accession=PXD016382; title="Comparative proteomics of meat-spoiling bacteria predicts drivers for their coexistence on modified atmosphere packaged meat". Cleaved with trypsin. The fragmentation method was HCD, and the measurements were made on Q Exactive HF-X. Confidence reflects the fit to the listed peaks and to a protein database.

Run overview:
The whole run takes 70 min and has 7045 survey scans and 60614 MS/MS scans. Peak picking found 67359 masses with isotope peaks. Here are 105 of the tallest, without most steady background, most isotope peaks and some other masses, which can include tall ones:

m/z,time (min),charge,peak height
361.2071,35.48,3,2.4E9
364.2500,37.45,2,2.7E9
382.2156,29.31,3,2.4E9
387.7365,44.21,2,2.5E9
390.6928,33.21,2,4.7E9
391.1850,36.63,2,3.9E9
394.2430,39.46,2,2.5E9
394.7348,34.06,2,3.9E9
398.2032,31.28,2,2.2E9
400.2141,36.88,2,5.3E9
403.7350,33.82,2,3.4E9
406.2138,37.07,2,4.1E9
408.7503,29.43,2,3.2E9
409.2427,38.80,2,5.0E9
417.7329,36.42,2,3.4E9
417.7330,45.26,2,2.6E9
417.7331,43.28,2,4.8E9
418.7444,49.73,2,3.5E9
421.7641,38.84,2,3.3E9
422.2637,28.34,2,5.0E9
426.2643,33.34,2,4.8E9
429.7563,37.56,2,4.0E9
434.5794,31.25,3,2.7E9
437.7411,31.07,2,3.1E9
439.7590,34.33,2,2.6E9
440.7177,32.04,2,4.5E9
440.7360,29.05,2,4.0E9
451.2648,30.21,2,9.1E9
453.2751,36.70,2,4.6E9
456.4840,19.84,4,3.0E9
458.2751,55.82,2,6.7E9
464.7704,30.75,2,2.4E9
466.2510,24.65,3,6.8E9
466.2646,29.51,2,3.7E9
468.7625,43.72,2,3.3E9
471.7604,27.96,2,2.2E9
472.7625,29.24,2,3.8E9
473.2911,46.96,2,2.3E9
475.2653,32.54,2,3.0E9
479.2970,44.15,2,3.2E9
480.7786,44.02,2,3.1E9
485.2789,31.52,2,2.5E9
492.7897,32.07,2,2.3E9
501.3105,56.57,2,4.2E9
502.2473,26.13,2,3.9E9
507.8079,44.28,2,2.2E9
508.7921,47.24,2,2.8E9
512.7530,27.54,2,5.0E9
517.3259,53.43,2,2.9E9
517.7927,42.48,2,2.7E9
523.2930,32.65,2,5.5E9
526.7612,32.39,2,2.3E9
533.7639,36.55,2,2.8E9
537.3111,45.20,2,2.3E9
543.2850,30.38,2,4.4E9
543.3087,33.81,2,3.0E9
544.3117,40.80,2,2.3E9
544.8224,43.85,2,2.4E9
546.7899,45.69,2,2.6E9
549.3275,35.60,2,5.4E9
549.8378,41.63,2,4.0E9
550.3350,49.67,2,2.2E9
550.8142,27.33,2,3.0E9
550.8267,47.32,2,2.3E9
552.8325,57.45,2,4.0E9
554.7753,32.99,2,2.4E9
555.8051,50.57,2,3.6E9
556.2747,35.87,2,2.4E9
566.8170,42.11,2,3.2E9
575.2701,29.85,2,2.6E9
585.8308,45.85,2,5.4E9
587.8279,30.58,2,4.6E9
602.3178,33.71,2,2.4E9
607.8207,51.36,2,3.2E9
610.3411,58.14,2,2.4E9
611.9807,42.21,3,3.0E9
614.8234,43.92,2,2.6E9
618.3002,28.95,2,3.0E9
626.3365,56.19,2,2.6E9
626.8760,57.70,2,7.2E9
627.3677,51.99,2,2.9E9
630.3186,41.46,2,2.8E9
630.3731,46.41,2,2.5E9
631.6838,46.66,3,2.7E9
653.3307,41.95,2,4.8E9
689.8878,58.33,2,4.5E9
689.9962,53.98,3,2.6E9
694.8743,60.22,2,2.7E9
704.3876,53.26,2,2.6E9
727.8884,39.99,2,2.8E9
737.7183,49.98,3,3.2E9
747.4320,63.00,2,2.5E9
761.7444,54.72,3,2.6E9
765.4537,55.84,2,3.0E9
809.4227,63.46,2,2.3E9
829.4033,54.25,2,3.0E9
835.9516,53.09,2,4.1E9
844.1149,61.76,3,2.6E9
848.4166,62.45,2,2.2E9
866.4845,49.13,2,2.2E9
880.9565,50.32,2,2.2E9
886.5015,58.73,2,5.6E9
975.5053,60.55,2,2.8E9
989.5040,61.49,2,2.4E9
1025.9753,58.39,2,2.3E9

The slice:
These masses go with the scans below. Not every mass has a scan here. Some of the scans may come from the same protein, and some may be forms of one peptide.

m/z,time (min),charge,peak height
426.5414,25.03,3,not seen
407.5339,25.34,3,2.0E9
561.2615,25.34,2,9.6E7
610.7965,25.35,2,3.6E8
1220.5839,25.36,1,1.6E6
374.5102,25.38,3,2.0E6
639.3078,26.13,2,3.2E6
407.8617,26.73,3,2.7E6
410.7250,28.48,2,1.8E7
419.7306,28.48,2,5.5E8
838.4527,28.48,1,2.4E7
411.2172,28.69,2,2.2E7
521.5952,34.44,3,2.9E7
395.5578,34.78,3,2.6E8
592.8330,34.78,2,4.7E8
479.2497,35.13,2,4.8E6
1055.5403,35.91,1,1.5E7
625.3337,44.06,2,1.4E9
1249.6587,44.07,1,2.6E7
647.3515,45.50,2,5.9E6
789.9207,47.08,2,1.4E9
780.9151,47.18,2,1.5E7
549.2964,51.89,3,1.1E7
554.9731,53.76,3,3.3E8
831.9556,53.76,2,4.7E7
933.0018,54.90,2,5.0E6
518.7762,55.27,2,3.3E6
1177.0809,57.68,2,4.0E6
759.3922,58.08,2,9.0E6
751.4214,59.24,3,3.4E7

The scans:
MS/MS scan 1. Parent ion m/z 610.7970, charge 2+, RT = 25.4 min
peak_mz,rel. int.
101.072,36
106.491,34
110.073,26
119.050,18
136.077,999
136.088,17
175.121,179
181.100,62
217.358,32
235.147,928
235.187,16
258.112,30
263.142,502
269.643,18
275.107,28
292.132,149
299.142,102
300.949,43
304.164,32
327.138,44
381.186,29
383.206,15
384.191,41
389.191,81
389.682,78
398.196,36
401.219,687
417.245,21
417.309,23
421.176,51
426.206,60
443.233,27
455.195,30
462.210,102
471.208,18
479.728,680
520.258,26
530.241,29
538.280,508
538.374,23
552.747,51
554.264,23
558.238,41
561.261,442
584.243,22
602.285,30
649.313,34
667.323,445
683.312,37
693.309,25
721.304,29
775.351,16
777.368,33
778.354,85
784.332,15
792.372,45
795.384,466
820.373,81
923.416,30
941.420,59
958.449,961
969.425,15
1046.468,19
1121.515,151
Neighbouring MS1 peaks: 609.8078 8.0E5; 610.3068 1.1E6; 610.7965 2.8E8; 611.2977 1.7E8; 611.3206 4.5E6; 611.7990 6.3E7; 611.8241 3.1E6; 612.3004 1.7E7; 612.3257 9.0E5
Assignment: VYYQEHPER
Match confidence: near certain
From: DNA-directed RNA polymerase subunit epsilon (rpoY, A0A9Q3SXA8)
Matched peaks: imm. Q = 101.07; imm. H = 110.07; imm. Y = 136.08; y1+ = 175.12; a2+ = 235.15; internal QE = 258.11; b2+ = 263.14; y4++ = 269.64; internal YQ = 292.13; internal YY-CO = 299.14; y2+ = 304.16; internal YY = 327.14; y3-H2O+ = 383.21; y3-NH3+ = 384.19; y6-H2O++ = 389.19; y6-NH3++ = 389.68; y6++ = 398.20; y3+ = 401.22; internal YQE = 421.18; b3+ = 426.21; internal YYQ = 455.20; y7++ = 479.73; y4+ = 538.28; y8-NH3++ = 552.75; b4+ = 554.26; internal YQEH = 558.24; y8++ = 561.26; internal YYQE = 584.24; precursor-NH3++ = 602.29; y5-H2O+ = 649.31; y5+ = 667.32; b5+ = 683.31; y6-H2O+ = 777.37; y6-NH3+ = 778.35; a6+ = 792.37; y6+ = 795.38; b6+ = 820.37; y7-NH3+ = 941.42; y7+ = 958.45; b8+ = 1046.47; y8+ = 1121.52

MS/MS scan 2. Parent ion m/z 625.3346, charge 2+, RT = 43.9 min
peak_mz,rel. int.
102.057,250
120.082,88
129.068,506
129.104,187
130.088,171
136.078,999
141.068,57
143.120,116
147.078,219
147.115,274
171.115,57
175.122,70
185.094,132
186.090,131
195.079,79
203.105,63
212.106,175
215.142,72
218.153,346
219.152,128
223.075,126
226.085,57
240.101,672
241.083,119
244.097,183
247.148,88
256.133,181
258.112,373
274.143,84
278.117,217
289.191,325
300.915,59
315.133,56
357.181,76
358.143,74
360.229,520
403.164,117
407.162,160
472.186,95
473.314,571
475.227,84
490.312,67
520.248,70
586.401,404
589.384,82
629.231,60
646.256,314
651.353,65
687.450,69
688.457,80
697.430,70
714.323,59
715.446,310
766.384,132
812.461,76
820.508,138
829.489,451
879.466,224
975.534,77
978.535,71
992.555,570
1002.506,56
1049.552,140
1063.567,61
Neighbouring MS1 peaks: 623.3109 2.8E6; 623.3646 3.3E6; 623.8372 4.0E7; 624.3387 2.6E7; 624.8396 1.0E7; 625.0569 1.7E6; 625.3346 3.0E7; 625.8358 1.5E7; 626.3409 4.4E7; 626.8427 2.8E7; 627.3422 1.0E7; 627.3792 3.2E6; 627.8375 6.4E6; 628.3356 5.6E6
Assignment: EQYNEILAAAK
Match confidence: near certain
From: Large ribosomal subunit protein bL27 (rpmA, A0ABP2B425)
Matched peaks: a1+ = 102.06; y1-H2O+ = 129.10; y1-NH3+ = 130.09; imm. Y = 136.08; y1+ = 147.12; y2+ = 218.15; internal NE-H2O = 226.09; b2-H2O+ = 240.10; b2-NH3+ = 241.08; internal NE = 244.10; b2+ = 258.11; internal YN = 278.12; y3+ = 289.19; internal NEI = 357.18; y4+ = 360.23; b3-H2O+ = 403.16; internal YNE = 407.16; y5+ = 473.31; internal YNEI = 520.25; y6+ = 586.40; b5-H2O+ = 646.26; y7-H2O+ = 697.43; y7+ = 715.45; y8-NH3+ = 812.46; y8+ = 829.49; y9-NH3+ = 975.53; y9+ = 992.56

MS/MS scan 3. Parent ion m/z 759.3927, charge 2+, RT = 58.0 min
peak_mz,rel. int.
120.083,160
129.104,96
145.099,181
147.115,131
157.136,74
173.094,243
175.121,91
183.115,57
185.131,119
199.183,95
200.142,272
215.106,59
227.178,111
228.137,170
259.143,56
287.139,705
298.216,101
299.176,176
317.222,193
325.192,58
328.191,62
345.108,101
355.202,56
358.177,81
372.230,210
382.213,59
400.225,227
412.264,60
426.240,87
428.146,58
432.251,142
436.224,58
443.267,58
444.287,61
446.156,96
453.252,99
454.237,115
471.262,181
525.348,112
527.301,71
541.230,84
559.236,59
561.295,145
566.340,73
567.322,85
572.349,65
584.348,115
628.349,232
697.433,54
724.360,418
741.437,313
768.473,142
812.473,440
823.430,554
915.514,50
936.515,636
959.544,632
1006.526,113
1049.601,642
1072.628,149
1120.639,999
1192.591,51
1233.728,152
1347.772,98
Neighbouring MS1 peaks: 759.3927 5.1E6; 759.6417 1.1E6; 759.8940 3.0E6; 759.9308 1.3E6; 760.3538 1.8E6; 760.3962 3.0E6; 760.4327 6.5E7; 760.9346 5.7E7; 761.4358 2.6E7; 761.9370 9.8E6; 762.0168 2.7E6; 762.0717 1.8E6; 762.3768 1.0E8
Assignment: GGDDTLFALTN(-nh3)GVVR
Match confidence: likely
From: Large ribosomal subunit protein bL27 (rpmA, A0ABP2B425), if the peptide is right
Matched peaks: imm. F = 120.08; y1+ = 175.12; b4+ = 345.11; b5-H2O+ = 428.15; b5+ = 446.16; y5+ = 527.30; b6-H2O+ = 541.23; y6+ = 628.35; y7+ = 741.44; y8+ = 812.47; y9+ = 959.54; y10+ = 1072.63

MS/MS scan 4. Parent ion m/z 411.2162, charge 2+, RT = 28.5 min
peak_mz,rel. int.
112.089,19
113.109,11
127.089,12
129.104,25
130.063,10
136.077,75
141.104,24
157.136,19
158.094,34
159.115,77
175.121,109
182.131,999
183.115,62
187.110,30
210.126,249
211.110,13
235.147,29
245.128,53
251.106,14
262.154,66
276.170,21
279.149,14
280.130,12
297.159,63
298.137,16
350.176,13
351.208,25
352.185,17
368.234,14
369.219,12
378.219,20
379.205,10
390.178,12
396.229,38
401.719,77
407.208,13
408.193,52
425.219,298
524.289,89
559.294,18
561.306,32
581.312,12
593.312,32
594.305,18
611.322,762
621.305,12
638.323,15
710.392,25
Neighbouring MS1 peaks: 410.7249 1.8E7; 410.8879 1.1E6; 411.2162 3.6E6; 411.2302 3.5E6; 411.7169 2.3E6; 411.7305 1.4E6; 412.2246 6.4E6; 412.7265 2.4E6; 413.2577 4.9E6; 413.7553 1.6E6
Assignment: (pyro)-QVSVYSR
Match confidence: near certain
From: Large ribosomal subunit protein bL27 (rpmA, A0ABP2B425)
Matched peaks: imm. R-NH3 = 112.09; imm. Y = 136.08; y1-NH3+ = 158.09; internal VS-CO = 159.12; y1+ = 175.12; a2+ = 183.12; internal VS = 187.11; b2+ = 211.11; y2-NH3+ = 245.13; internal YS = 251.11; y2+ = 262.15; b3-H2O+ = 280.13; y5-H2O++ = 297.16; internal SVY = 350.18; b4-H2O+ = 379.21; y3-H2O+ = 407.21; y3-NH3+ = 408.19; y3+ = 425.22; y4+ = 524.29; y5-H2O+ = 593.31; y5+ = 611.32; y6+ = 710.39

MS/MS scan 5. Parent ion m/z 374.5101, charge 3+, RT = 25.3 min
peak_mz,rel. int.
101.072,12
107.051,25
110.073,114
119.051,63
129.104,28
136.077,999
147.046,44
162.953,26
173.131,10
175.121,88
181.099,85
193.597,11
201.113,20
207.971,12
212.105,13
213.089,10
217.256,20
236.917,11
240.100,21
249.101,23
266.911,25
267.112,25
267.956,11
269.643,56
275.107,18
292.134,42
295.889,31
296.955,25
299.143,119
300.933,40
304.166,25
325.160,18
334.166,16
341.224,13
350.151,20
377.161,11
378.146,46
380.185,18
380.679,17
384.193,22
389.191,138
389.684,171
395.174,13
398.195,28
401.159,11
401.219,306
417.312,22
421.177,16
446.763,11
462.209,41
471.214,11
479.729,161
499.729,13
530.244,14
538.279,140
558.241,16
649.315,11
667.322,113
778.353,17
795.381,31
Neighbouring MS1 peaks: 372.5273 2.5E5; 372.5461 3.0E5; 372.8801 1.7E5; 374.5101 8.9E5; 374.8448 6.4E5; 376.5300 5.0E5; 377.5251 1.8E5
Relative to scan 1, the neutral mass is about 99.07 Da lighter. The two peak together, so the shorter may have broken off the longer in the ion source. The peaks in common include that scan's y2+, y3+, y4+, y4++, y5+, y6+, y6++ and y7++.
Assignment: YYQEHPER
Match confidence: near certain
From: DNA-directed RNA polymerase subunit epsilon (rpoY, A0A9Q3SXA8)
Matched peaks: imm. Q = 101.07; imm. H = 110.07; imm. Y = 136.08; y1+ = 175.12; y3++ = 201.11; internal EH-H2O = 249.10; internal EH = 267.11; y4++ = 269.64; internal YQ = 292.13; a2+ = 299.14; y2+ = 304.17; y5-H2O++ = 325.16; y5++ = 334.17; internal QEH-H2O = 377.16; y3-NH3+ = 384.19; y6-H2O++ = 389.19; y6-NH3++ = 389.68; internal QEH = 395.17; y6++ = 398.20; y3+ = 401.22; internal YQE = 421.18; y7-NH3++ = 471.21; y7++ = 479.73; y4+ = 538.28; internal YQEH = 558.24; y5-H2O+ = 649.32; y5+ = 667.32; y6-NH3+ = 778.35; y6+ = 795.38

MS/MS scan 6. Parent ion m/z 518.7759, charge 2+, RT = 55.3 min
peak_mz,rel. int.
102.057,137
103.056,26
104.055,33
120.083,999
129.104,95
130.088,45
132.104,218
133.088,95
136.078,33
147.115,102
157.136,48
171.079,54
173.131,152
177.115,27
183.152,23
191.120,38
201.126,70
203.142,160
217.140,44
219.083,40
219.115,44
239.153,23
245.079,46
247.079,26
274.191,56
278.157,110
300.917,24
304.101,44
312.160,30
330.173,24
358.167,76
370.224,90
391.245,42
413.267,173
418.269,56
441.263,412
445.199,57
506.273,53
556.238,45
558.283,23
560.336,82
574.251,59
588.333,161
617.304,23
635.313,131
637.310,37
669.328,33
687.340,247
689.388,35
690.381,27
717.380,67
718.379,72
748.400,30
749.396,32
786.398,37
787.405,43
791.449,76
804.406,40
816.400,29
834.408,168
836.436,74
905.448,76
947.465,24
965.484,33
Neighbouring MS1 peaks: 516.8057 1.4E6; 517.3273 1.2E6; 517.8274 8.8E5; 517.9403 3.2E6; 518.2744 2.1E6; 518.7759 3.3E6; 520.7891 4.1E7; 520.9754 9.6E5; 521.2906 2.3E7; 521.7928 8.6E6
Assignment: KGGDDTLFAL
Match confidence: near certain
From: Large ribosomal subunit protein bL27 (rpmA, A0ABP2B425)
Matched peaks: imm. F = 120.08; y1+ = 132.10; y2+ = 203.14; internal DTL-H2O = 312.16; internal DTL = 330.17; internal DDTL = 445.20; b6-H2O+ = 556.24; b6+ = 574.25; b7-H2O+ = 669.33; b7+ = 687.34; b8-H2O+ = 816.40; b8+ = 834.41; b9+ = 905.45

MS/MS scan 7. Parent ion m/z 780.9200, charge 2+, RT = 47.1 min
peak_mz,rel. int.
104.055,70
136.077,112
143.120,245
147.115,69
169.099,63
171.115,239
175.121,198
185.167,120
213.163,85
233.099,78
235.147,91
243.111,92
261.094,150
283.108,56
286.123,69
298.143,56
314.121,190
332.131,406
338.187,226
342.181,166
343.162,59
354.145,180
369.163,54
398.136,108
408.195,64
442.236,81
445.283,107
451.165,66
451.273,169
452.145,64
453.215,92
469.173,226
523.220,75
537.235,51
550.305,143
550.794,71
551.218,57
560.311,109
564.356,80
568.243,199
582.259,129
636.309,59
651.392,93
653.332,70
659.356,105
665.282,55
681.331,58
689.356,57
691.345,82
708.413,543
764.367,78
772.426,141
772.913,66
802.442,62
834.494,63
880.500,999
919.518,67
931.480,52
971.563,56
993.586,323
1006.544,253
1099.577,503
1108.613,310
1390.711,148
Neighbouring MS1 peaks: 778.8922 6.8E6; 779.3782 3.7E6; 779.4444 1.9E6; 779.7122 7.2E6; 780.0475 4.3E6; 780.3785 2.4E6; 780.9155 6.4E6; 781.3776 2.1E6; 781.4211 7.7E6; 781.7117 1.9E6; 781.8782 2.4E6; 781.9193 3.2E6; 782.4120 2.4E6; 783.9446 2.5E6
Assignment: VAD(-h2o)GQDLTAGSIIYR
Match confidence: likely
From: Large ribosomal subunit protein bL27 (rpmA, A0ABP2B425), if the peptide is right
Matched peaks: imm. Y = 136.08; a2+ = 143.12; b2+ = 171.12; y1+ = 175.12; internal D(-h2o)GQ = 283.11; y2+ = 338.19; internal AD(-h2o)GQ = 354.15; internal D(-h2o)GQD = 398.14; y3+ = 451.27; b5+ = 453.22; b6-NH3+ = 551.22; y4+ = 564.36; b6+ = 568.24; y5+ = 651.39; a7+ = 653.33; b7+ = 681.33; y6+ = 708.41; b8-H2O+ = 764.37; y8+ = 880.50; y9+ = 993.59; y10+ = 1108.61; y13+ = 1390.71

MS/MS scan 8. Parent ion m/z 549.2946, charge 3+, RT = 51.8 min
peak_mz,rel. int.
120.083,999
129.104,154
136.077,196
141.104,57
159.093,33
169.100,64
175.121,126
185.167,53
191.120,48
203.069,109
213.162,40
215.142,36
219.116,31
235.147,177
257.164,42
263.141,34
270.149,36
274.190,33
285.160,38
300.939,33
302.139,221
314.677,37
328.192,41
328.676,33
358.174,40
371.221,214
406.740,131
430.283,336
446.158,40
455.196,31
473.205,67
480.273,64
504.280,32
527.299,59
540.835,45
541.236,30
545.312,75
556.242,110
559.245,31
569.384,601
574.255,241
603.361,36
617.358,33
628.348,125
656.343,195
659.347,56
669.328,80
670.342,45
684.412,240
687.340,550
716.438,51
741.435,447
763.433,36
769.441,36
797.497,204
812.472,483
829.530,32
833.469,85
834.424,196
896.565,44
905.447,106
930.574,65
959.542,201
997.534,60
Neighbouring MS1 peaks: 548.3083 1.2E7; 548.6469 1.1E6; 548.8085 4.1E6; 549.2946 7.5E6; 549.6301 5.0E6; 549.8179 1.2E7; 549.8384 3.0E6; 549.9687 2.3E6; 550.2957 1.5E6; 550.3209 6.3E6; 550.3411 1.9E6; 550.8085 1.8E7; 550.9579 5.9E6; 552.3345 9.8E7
Compared with scan 6, this peptide measures about 609.32 Da heavier. The peaks in common include that scan's b6+, b7+ and b9+. Shifted by that mass: scan 6's y1+ to 741.44 (y7+ here), y2+ to 812.47 (y8+ here).
Assignment: KGGDDTLFALTN(-nh3)GVVR
Match confidence: likely
From: Large ribosomal subunit protein bL27 (rpmA, A0ABP2B425), if the peptide is right
Matched peaks: imm. F = 120.08; b2-NH3+ = 169.10; y1+ = 175.12; internal FA-CO = 191.12; internal TL = 215.14; internal FA = 219.12; y2-NH3+ = 257.16; y2+ = 274.19; y6++ = 314.68; b4+ = 358.17; y7++ = 371.22; y8++ = 406.74; y4+ = 430.28; b5-H2O+ = 455.20; b5+ = 473.21; y9++ = 480.27; y5+ = 527.30; b6-H2O+ = 556.24; b6+ = 574.26; y6+ = 628.35; a7+ = 659.35; b7-H2O+ = 669.33; b7+ = 687.34; y7+ = 741.44; y8+ = 812.47; b9+ = 905.45; y9+ = 959.54

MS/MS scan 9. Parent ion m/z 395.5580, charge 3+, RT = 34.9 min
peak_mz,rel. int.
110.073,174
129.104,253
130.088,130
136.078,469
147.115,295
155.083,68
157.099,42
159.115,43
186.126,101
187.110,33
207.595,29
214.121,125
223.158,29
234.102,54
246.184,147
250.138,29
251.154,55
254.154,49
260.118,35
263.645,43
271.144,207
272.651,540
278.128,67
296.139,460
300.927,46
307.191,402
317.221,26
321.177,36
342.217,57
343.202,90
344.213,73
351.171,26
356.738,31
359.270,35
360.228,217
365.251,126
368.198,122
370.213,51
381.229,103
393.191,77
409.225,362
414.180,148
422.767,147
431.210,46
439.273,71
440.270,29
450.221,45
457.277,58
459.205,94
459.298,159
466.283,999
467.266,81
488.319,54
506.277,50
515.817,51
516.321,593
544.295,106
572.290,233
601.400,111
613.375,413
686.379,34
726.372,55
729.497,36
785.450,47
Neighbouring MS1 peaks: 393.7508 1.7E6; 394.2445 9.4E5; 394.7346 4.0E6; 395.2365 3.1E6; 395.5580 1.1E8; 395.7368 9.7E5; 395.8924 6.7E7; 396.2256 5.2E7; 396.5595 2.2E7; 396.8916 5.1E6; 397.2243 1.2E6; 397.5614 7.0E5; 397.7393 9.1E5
Assignment: GTHIYPGVNVK
Match confidence: near certain
From: Large ribosomal subunit protein bL27 (rpmA, A0ABP2B425)
Matched peaks: imm. H = 110.07; y1-H2O+ = 129.10; y1-NH3+ = 130.09; imm. Y = 136.08; y1+ = 147.12; internal PG = 155.08; internal GV = 157.10; internal VN-CO = 186.13; internal VN = 214.12; internal HI-CO = 223.16; y2+ = 246.18; internal HI = 251.15; internal PGV = 254.15; internal GVN = 271.14; b3-H2O+ = 278.13; b3+ = 296.14; y6++ = 307.19; y3-H2O+ = 342.22; y3-NH3+ = 343.20; y3+ = 360.23; internal PGVN = 368.20; internal GVNV = 370.21; a4+ = 381.23; b4+ = 409.23; y4+ = 459.30; internal PGVNV = 467.27; y5+ = 516.32; a5+ = 544.30; b5+ = 572.29; y6+ = 613.38; b7+ = 726.37

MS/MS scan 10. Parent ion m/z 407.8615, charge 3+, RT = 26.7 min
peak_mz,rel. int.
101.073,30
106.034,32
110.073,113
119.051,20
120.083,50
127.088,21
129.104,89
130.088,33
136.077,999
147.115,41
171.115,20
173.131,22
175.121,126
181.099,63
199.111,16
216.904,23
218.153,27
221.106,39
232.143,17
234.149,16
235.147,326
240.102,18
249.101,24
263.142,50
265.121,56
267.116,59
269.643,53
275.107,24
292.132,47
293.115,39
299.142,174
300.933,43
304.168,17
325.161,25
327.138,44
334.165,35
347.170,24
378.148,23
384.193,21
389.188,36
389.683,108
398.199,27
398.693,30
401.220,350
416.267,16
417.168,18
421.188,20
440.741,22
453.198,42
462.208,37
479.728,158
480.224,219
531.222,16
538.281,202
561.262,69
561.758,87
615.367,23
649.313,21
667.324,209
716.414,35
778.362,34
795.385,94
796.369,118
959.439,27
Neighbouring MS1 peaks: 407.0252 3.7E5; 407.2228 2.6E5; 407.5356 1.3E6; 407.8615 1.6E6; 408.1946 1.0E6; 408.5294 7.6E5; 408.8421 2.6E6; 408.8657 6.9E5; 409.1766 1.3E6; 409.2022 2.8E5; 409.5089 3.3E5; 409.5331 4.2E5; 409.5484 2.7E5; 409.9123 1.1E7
Compared with scan 1, this peptide measures about 0.98 Da heavier. Recurring here: scan 1's b2+, y1+, y2+, y3+, y4+, y4++ and y5+. Moved by the same mass, divided by the ion's charge: that scan's y6+ to 796.37, y7+ to 959.44, y7++ to 480.22, y8++ to 561.76.
Assignment: VYYQ(deam)EHPER
Match confidence: very likely
Lower-ranked matches: VYYQEHPER picked at isotope +1, long shot
Deamidation and a 13C precursor both add about 1 Da.
From: DNA-directed RNA polymerase subunit epsilon (rpoY, A0A9Q3SXA8)
Matched peaks (best match): imm. H = 110.07; imm. Y = 136.08; y1+ = 175.12; a2+ = 235.15; b2+ = 263.14; internal YQ(deam)-CO = 265.12; y4++ = 269.64; internal YQ(deam) = 293.12; internal YY-CO = 299.14; y2+ = 304.17; y5-H2O++ = 325.16; internal YY = 327.14; y5++ = 334.17; y3-NH3+ = 384.19; y6-H2O++ = 389.68; y3+ = 401.22; y7++ = 480.22; y4+ = 538.28; y8++ = 561.76; y5-H2O+ = 649.31; y5+ = 667.32; y6-H2O+ = 778.36; y6+ = 796.37; y7+ = 959.44

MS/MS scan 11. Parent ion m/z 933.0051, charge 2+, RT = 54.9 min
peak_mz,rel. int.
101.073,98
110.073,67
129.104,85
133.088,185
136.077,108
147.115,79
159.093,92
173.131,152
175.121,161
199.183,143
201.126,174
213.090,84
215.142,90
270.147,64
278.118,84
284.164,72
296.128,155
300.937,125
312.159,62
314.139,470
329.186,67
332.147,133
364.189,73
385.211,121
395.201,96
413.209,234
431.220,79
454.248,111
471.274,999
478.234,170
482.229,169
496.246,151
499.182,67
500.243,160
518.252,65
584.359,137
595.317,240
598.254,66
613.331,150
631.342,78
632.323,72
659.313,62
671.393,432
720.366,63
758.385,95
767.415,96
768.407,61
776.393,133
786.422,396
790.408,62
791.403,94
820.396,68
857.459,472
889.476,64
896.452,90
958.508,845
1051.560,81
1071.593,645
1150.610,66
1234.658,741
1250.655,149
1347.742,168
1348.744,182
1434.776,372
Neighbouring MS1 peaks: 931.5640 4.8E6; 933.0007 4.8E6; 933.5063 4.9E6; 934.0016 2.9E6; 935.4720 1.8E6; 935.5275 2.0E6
Assignment: ETTVSLYLTADSLPQAR
Match confidence: very likely
From: DNA-directed RNA polymerase subunit epsilon (rpoY, A0A9Q3SXA8)
Matched peaks: imm. Q = 101.07; imm. Y = 136.08; internal TV-CO = 173.13; y1+ = 175.12; internal TV = 201.13; b2-H2O+ = 213.09; internal LT = 215.14; b3-H2O+ = 314.14; b3+ = 332.15; internal SLY = 364.19; b4-H2O+ = 413.21; b4+ = 431.22; y4-NH3+ = 454.25; y4+ = 471.27; b5-H2O+ = 500.24; b5+ = 518.25; y5+ = 584.36; b6-H2O+ = 613.33; b6+ = 631.34; y6+ = 671.39; y7-H2O+ = 768.41; b7-H2O+ = 776.39; y7+ = 786.42; y8+ = 857.46; b8-H2O+ = 889.48; y9+ = 958.51; y10+ = 1071.59; y11+ = 1234.66; y12+ = 1347.74; y12+ M+1 = 1348.74; y13+ = 1434.78

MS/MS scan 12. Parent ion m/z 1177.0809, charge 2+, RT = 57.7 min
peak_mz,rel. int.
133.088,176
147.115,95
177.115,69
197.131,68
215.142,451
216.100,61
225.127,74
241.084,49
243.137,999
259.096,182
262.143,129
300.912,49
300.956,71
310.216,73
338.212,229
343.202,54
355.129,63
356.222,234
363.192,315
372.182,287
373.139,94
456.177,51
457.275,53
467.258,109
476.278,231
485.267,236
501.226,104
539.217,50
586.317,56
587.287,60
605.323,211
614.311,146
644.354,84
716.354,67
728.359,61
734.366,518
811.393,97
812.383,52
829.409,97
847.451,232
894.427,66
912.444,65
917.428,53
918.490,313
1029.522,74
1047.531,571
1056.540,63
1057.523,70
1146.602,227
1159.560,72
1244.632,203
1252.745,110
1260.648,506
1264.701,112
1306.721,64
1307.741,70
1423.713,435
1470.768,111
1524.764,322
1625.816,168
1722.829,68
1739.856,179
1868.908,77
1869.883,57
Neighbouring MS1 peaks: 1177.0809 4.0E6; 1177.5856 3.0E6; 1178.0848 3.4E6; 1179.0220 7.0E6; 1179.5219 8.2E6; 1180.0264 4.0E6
Assignment: EIIEENTTYNVEAIEELTDK
Match confidence: near certain
From: DNA-directed RNA polymerase subunit epsilon (rpoY, A0A9Q3SXA8)
Matched peaks: y1+ = 147.12; a2+ = 215.14; internal NT = 216.10; b2-H2O+ = 225.13; internal EE-H2O = 241.08; b2+ = 243.14; internal EE = 259.10; y2+ = 262.14; b3-H2O+ = 338.21; internal EEN-H2O = 355.13; b3+ = 356.22; y3+ = 363.19; internal IEE = 372.18; internal EEN = 373.14; a4+ = 457.28; b4-H2O+ = 467.26; y4+ = 476.28; b4+ = 485.27; a5+ = 586.32; y5+ = 605.32; b5+ = 614.31; y6-H2O+ = 716.35; b6+ = 728.36; y6+ = 734.37; b7-H2O+ = 811.39; b7-NH3+ = 812.38; b7+ = 829.41; y7+ = 847.45; b8-H2O+ = 912.44; y8+ = 918.49; y9-H2O+ = 1029.52; y9+ = 1047.53; y10+ = 1146.60; y11+ = 1260.65; y12+ = 1423.71; y13+ = 1524.76; y14+ = 1625.82; y15-NH3+ = 1722.83; y15+ = 1739.86; y16+ = 1868.91

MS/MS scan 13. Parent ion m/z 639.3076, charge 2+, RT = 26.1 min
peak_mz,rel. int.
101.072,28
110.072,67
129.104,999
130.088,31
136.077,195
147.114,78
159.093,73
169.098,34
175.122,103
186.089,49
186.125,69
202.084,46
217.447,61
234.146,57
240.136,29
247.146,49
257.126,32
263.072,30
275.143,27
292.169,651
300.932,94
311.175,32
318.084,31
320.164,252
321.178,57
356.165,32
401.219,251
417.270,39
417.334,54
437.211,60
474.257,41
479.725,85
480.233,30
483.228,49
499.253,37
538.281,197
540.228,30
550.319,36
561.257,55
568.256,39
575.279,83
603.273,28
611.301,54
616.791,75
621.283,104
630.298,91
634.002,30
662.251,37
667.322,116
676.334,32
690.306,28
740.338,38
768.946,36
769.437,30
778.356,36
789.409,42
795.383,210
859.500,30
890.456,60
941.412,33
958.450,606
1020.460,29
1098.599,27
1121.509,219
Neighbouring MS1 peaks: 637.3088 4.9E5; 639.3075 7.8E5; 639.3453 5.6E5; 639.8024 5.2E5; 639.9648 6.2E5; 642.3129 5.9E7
Against scan 1, this peptide measures about 57.02 Da heavier. The peaks in common include that scan's y3+, y4+, y5+, y6+, y7+, y7++, y8+ and y8++. Moved by the same mass: scan 1's b2+ to 320.16, b3+ to 483.23, b5+ to 740.34.
Assignment: (cam)-VYYQEHPER
Match confidence: likely
From: DNA-directed RNA polymerase subunit epsilon (rpoY, A0A9Q3SXA8), if the peptide is right
Matched peaks: imm. Q = 101.07; imm. H = 110.07; a1+ = 129.10; imm. Y = 136.08; y1+ = 175.12; a2+ = 292.17; b2+ = 320.16; y3+ = 401.22; y7++ = 479.73; b3+ = 483.23; y4+ = 538.28; y8++ = 561.26; precursor-H2O++ = 630.30; y5+ = 667.32; b5+ = 740.34; y6-NH3+ = 778.36; y6+ = 795.38; y7-NH3+ = 941.41; y7+ = 958.45; y8+ = 1121.51

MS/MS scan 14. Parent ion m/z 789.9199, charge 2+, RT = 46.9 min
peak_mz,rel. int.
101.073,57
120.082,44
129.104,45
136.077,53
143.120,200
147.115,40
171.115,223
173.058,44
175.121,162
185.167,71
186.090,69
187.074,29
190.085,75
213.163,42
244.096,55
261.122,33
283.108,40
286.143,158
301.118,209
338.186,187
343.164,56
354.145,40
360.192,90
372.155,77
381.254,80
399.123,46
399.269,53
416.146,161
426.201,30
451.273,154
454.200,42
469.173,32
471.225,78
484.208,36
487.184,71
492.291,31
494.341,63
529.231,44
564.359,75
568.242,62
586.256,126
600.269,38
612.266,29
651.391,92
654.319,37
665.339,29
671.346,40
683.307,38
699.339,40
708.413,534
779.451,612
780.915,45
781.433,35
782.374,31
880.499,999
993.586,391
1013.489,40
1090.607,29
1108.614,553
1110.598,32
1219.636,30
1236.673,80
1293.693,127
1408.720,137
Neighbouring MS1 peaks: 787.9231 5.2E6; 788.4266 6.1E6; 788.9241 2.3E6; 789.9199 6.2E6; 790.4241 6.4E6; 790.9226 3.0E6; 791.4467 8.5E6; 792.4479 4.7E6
Assignment: VADGQDLTAGSIIYR
Match confidence: near certain
From: Large ribosomal subunit protein bL27 (rpmA, A0ABP2B425)
Matched peaks: imm. Q = 101.07; imm. Y = 136.08; a2+ = 143.12; b2+ = 171.12; internal DG = 173.06; y1+ = 175.12; internal GQ = 186.09; internal AD = 187.07; internal QD = 244.10; b3+ = 286.14; internal DGQ = 301.12; y2+ = 338.19; b4+ = 343.16; internal ADGQ = 372.16; internal DGQD = 416.15; y3+ = 451.27; b5-NH3+ = 454.20; b5+ = 471.23; y4+ = 564.36; b6-H2O+ = 568.24; b6+ = 586.26; y5+ = 651.39; a7+ = 671.35; b7+ = 699.34; y6+ = 708.41; y7+ = 779.45; precursor-H2O++ = 780.92; b8-H2O+ = 782.37; y8+ = 880.50; y9+ = 993.59; y10-H2O+ = 1090.61; y10+ = 1108.61; y11-NH3+ = 1219.64; y11+ = 1236.67; y12+ = 1293.69; y13+ = 1408.72

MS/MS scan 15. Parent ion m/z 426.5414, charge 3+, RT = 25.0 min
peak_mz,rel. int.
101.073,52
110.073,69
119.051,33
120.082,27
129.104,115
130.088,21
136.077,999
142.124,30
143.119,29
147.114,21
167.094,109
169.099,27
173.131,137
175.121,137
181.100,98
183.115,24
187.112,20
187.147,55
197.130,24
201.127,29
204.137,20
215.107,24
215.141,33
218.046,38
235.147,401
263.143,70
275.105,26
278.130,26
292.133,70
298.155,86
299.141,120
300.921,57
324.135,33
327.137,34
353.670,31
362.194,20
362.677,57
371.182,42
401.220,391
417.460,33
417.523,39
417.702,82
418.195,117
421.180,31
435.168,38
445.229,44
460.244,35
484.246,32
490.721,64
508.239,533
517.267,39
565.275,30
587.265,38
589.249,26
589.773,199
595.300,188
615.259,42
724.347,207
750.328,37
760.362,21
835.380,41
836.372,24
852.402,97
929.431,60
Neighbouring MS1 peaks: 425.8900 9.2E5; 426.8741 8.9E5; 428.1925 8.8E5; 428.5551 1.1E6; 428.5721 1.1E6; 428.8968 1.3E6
Compared with scan 1, this peptide measures about 57.02 Da heavier. Recurring here: that scan's b2+, y1+ and y3+. Shifted by that mass, divided by the ion's charge: that scan's y4+ to 595.30, y4++ to 298.16, y5+ to 724.35, y6+ to 852.40, y7++ to 508.24.
Assignment: VYYQEH(cam)PER
Match confidence: likely
From: DNA-directed RNA polymerase subunit epsilon (rpoY, A0A9Q3SXA8), if the peptide is right
Matched peaks: imm. Q = 101.07; imm. H = 110.07; imm. Y = 136.08; y1+ = 175.12; a2+ = 235.15; b2+ = 263.14; internal YQ = 292.13; y4++ = 298.16; internal YY-CO = 299.14; internal EH(cam) = 324.14; internal YY = 327.14; y5-H2O++ = 353.67; y5++ = 362.68; y3+ = 401.22; y6-H2O++ = 417.70; y6-NH3++ = 418.20; internal YQE = 421.18; y7++ = 508.24; y8++ = 589.77; y4+ = 595.30; internal YQEH(cam) = 615.26; y5+ = 724.35; y6-NH3+ = 835.38; y6+ = 852.40

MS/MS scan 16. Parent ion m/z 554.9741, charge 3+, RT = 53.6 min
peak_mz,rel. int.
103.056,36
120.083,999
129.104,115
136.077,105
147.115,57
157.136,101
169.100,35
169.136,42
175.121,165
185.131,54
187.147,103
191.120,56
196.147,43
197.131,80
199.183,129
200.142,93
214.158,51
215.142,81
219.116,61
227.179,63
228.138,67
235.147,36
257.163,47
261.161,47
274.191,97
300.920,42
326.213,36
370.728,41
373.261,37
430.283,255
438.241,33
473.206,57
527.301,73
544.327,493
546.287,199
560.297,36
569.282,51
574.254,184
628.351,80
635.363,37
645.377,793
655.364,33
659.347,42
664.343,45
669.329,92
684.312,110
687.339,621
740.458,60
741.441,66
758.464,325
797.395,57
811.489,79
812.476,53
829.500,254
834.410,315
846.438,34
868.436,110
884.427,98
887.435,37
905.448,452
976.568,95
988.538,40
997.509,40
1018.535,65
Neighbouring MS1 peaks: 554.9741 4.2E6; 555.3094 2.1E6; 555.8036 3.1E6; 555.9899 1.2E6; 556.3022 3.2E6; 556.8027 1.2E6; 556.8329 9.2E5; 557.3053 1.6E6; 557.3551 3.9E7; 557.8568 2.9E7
Against scan 6, this peptide measures about 626.36 Da heavier. The peaks in common include that scan's b6+, b7+, b8+ and b9+. Shifted by that mass: that scan's y1+ to 758.46 (y7+ here), y2+ to 829.50 (y8+ here).
Assignment: KGGDDTLFALTNGVVR
Match confidence: near certain
From: Large ribosomal subunit protein bL27 (rpmA, A0ABP2B425)
Matched peaks: imm. F = 120.08; internal AL-CO = 157.14; b2-NH3+ = 169.10; y1+ = 175.12; internal AL = 185.13; internal TL-CO = 187.15; internal FA-CO = 191.12; internal TL-H2O = 197.13; internal TL = 215.14; internal FA = 219.12; y2-NH3+ = 257.16; internal LF = 261.16; y2+ = 274.19; y7-H2O++ = 370.73; y3+ = 373.26; y4+ = 430.28; b5+ = 473.21; y5-NH3+ = 527.30; y5+ = 544.33; b11++ = 560.30; b6+ = 574.25; y6-NH3+ = 628.35; y6+ = 645.38; a7+ = 659.35; b7-H2O+ = 669.33; b7+ = 687.34; y7-H2O+ = 740.46; y7-NH3+ = 741.44; y7+ = 758.46; y8-H2O+ = 811.49; y8-NH3+ = 812.48; y8+ = 829.50; b8+ = 834.41; b9-H2O+ = 887.44; b9+ = 905.45; y9+ = 976.57; b10+ = 1018.54
Probable second peptide in the scan: QLALDMFGSK (2+), giving y1+ = 147.12; y4+ = 438.24; y5+ = 569.28; y6+ = 684.31; y7+ = 797.40; y8+ = 868.44

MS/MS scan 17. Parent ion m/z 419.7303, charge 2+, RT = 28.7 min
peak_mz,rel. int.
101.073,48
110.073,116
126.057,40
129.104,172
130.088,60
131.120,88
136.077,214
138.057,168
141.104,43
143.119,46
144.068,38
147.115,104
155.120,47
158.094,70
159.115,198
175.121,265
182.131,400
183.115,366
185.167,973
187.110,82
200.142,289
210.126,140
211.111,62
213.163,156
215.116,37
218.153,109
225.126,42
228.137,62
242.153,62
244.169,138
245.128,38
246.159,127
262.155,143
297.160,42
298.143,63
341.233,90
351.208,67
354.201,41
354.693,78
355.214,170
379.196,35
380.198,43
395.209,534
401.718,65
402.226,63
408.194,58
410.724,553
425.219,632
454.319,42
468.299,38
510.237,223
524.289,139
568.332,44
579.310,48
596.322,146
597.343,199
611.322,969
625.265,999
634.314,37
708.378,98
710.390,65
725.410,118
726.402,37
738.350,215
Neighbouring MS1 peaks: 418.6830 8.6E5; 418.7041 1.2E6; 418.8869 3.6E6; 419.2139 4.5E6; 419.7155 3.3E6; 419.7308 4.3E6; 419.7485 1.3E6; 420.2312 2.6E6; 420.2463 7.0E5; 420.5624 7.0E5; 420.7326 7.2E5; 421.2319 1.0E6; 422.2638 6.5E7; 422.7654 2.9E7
Against scan 4, this peptide measures about 17.03 Da heavier. Shared peaks include scan 4's y1+, y2+, y3+, y4+, y5+ and y6+. Shifted by that mass: scan 4's b2+ to 228.14.
Assignment: QVSVYSR
Match confidence: near certain
From: Large ribosomal subunit protein bL27 (rpmA, A0ABP2B425)
Matched peaks: a1+ = 101.07; imm. Y = 136.08; y1-NH3+ = 158.09; y1+ = 175.12; a2+ = 200.14; b2-H2O+ = 210.13; b2-NH3+ = 211.11; b2+ = 228.14; y2-NH3+ = 245.13; y2+ = 262.16; b3-H2O+ = 297.16; b3-NH3+ = 298.14; y3-NH3+ = 408.19; precursor-H2O++ = 410.72; y3+ = 425.22; y4+ = 524.29; y5+ = 611.32; y6+ = 710.39

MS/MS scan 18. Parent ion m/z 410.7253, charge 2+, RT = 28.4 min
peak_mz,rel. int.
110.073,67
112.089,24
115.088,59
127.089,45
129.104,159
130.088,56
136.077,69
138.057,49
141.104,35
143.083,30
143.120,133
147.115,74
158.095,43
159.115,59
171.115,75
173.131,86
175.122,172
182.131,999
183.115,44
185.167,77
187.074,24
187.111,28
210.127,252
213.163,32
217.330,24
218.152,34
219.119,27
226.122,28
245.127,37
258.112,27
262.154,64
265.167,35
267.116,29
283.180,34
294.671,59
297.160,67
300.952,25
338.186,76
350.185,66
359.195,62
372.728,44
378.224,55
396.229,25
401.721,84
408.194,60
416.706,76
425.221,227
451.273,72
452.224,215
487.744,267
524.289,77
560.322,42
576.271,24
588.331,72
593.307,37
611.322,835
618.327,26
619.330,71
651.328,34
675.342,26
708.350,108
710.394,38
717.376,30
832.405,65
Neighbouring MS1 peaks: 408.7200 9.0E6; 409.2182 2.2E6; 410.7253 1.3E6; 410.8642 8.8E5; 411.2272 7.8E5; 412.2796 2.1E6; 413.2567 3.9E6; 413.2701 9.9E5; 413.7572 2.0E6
Assignment: unknown

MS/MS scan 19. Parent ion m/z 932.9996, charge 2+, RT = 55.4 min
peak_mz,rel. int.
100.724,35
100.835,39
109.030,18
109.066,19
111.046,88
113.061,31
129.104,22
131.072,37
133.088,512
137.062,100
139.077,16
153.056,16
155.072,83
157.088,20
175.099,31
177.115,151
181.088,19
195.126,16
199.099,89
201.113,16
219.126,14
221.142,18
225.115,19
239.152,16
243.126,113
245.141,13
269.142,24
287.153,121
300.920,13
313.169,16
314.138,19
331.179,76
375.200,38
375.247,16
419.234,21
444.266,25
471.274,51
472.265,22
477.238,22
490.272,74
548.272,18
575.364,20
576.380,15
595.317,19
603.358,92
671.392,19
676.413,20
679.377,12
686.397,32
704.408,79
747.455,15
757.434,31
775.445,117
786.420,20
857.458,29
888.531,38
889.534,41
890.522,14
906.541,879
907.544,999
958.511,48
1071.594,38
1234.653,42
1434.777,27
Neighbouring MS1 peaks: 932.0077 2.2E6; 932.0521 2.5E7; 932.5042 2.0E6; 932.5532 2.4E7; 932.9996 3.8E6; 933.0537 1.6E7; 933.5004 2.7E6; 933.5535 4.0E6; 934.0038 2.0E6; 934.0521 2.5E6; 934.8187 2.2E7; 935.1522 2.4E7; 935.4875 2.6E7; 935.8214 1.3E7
The same precursor as scan 11 and at about the same time. The peaks in common include that scan's y4+, y6+, y7+, y8+, y9+, y10+, y11+ and y13+.
Assignment: ETTVSLYLTADSLPQAR
Match confidence: very likely
From: DNA-directed RNA polymerase subunit epsilon (rpoY, A0A9Q3SXA8)
Matched peaks: b3-H2O+ = 314.14; y4+ = 471.27; y6+ = 671.39; y7+ = 786.42; y8+ = 857.46; y9+ = 958.51; y10+ = 1071.59; y11+ = 1234.65; y13+ = 1434.78

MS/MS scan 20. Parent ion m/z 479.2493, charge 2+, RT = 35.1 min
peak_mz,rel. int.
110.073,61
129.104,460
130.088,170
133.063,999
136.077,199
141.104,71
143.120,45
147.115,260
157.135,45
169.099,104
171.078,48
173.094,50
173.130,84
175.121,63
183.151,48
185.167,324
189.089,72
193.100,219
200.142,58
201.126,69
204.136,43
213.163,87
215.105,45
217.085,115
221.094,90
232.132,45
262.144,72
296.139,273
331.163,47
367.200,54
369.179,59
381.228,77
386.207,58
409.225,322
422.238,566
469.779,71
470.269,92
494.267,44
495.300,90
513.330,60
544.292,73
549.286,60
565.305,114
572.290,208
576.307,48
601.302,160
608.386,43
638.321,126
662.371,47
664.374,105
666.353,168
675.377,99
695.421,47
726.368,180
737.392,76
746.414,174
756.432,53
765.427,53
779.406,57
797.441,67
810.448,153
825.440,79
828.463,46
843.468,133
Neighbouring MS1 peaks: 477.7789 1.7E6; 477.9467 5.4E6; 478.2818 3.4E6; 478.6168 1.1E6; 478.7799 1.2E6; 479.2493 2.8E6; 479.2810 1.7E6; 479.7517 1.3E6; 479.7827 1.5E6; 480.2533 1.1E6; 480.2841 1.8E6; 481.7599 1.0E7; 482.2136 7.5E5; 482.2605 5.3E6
Compared with scan 9, the neutral mass is about 227.17 Da lighter. Recurring here: that scan's b3+, b4+, b5+ and b7+. Moved by the same mass: scan 9's y3+ to 133.06 (y1+ here), y4+ to 232.13 (y2+ here), y6+ to 386.21 (y4+ here).
Assignment: GTHIYPGVN
Match confidence: near certain
From: Large ribosomal subunit protein bL27 (rpmA, A0ABP2B425)
Matched peaks: imm. H = 110.07; y1+ = 133.06; imm. Y = 136.08; y2-NH3+ = 215.11; y2+ = 232.13; b3+ = 296.14; y4-NH3+ = 369.18; a4+ = 381.23; y4+ = 386.21; b4+ = 409.23; a5+ = 544.29; b5+ = 572.29; b7+ = 726.37; a8+ = 797.44; b8+ = 825.44

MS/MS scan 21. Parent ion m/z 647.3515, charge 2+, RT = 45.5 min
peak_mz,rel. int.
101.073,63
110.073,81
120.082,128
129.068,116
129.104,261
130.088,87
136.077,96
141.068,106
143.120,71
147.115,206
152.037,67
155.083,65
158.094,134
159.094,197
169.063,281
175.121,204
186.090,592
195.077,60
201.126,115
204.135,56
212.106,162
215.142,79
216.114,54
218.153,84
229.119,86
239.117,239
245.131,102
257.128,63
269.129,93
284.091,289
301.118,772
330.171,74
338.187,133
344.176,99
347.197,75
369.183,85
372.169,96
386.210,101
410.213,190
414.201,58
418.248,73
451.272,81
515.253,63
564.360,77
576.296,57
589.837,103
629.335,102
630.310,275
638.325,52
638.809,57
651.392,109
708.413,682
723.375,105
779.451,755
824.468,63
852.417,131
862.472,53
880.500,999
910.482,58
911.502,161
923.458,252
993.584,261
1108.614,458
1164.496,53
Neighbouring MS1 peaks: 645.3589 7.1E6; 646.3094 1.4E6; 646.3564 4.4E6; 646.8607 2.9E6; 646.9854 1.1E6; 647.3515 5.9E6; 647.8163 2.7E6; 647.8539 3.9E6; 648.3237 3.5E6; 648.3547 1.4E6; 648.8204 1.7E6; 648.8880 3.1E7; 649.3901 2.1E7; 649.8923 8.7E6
Compared with scan 14, the neutral mass is about 285.14 Da lighter. The peaks in common include that scan's y3+, y4+, y5+, y6+, y7+, y8+, y9+ and y10+. Moved by the same mass: that scan's b5+ to 186.09 (b2+ here), b6+ to 301.12 (b3+ here), b7+ to 414.20 (b4+ here).
Assignment: GQDLTAGSIIYR
Match confidence: near certain
From: Large ribosomal subunit protein bL27 (rpmA, A0ABP2B425)
Matched peaks: imm. Q = 101.07; internal AG = 129.07; imm. Y = 136.08; a2+ = 158.09; b2-NH3+ = 169.06; y1+ = 175.12; b2+ = 186.09; internal SI = 201.13; internal LT = 215.14; internal DL = 229.12; b3-NH3+ = 284.09; b3+ = 301.12; internal DLT = 330.17; y2+ = 338.19; a4+ = 386.21; b4+ = 414.20; y3+ = 451.27; b5+ = 515.25; y4+ = 564.36; y5+ = 651.39; y6+ = 708.41; y7+ = 779.45; y8+ = 880.50; y9+ = 993.58; y10+ = 1108.61

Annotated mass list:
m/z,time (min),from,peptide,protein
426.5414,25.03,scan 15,VYYQEH(cam)PER (uncertain),"rpoY, if the peptide is right"
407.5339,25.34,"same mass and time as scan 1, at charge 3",VYYQEHPER,rpoY
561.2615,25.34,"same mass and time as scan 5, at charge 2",YYQEHPER,rpoY
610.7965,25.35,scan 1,VYYQEHPER,rpoY
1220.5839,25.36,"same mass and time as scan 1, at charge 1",VYYQEHPER,rpoY
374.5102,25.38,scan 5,YYQEHPER,rpoY
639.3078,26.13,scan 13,(cam)-VYYQEHPER (uncertain),"rpoY, if the peptide is right"
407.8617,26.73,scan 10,VYYQ(deam)EHPER,rpoY
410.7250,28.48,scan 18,no label,-
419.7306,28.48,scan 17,QVSVYSR,rpmA
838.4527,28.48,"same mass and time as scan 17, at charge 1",QVSVYSR,rpmA
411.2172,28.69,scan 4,(pyro)-QVSVYSR,rpmA
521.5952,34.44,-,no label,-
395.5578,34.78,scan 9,GTHIYPGVNVK,rpmA
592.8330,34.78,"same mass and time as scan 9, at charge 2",GTHIYPGVNVK,rpmA
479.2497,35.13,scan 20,GTHIYPGVN,rpmA
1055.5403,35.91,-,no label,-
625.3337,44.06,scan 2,EQYNEILAAAK,rpmA
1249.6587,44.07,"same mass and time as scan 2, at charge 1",EQYNEILAAAK,rpmA
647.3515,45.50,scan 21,GQDLTAGSIIYR,rpmA
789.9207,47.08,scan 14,VADGQDLTAGSIIYR,rpmA
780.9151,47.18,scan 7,VAD(-h2o)GQDLTAGSIIYR (uncertain),"rpmA, if the peptide is right"
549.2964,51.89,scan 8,KGGDDTLFALTN(-nh3)GVVR (uncertain),"rpmA, if the peptide is right"
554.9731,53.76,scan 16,KGGDDTLFALTNGVVR,rpmA
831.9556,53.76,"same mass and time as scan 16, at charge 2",KGGDDTLFALTNGVVR,rpmA
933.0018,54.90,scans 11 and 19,ETTVSLYLTADSLPQAR,rpoY
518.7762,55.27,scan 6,KGGDDTLFAL,rpmA
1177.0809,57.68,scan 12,EIIEENTTYNVEAIEELTDK,rpoY
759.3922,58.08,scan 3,GGDDTLFALTN(-nh3)GVVR (uncertain),"rpmA, if the peptide is right"
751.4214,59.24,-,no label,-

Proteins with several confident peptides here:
- Scans 1, 5, 10, 11, 12 and 19: 4 peptides of DNA-directed RNA polymerase subunit epsilon (rpoY, A0A9Q3SXA8). These scans cover residues 5-13 and 18-54 of its 70 residues. Scans 13 and 15 may belong here too.
- Scans 2, 4, 6, 9, 14, 16, 17, 20 and 21: 8 peptides of Large ribosomal subunit protein bL27 (rpmA, A0ABP2B425). These scans cover residues 35-49, 52-78 and 88-105 of its 105 residues. Scans 3, 7 and 8 may belong here too.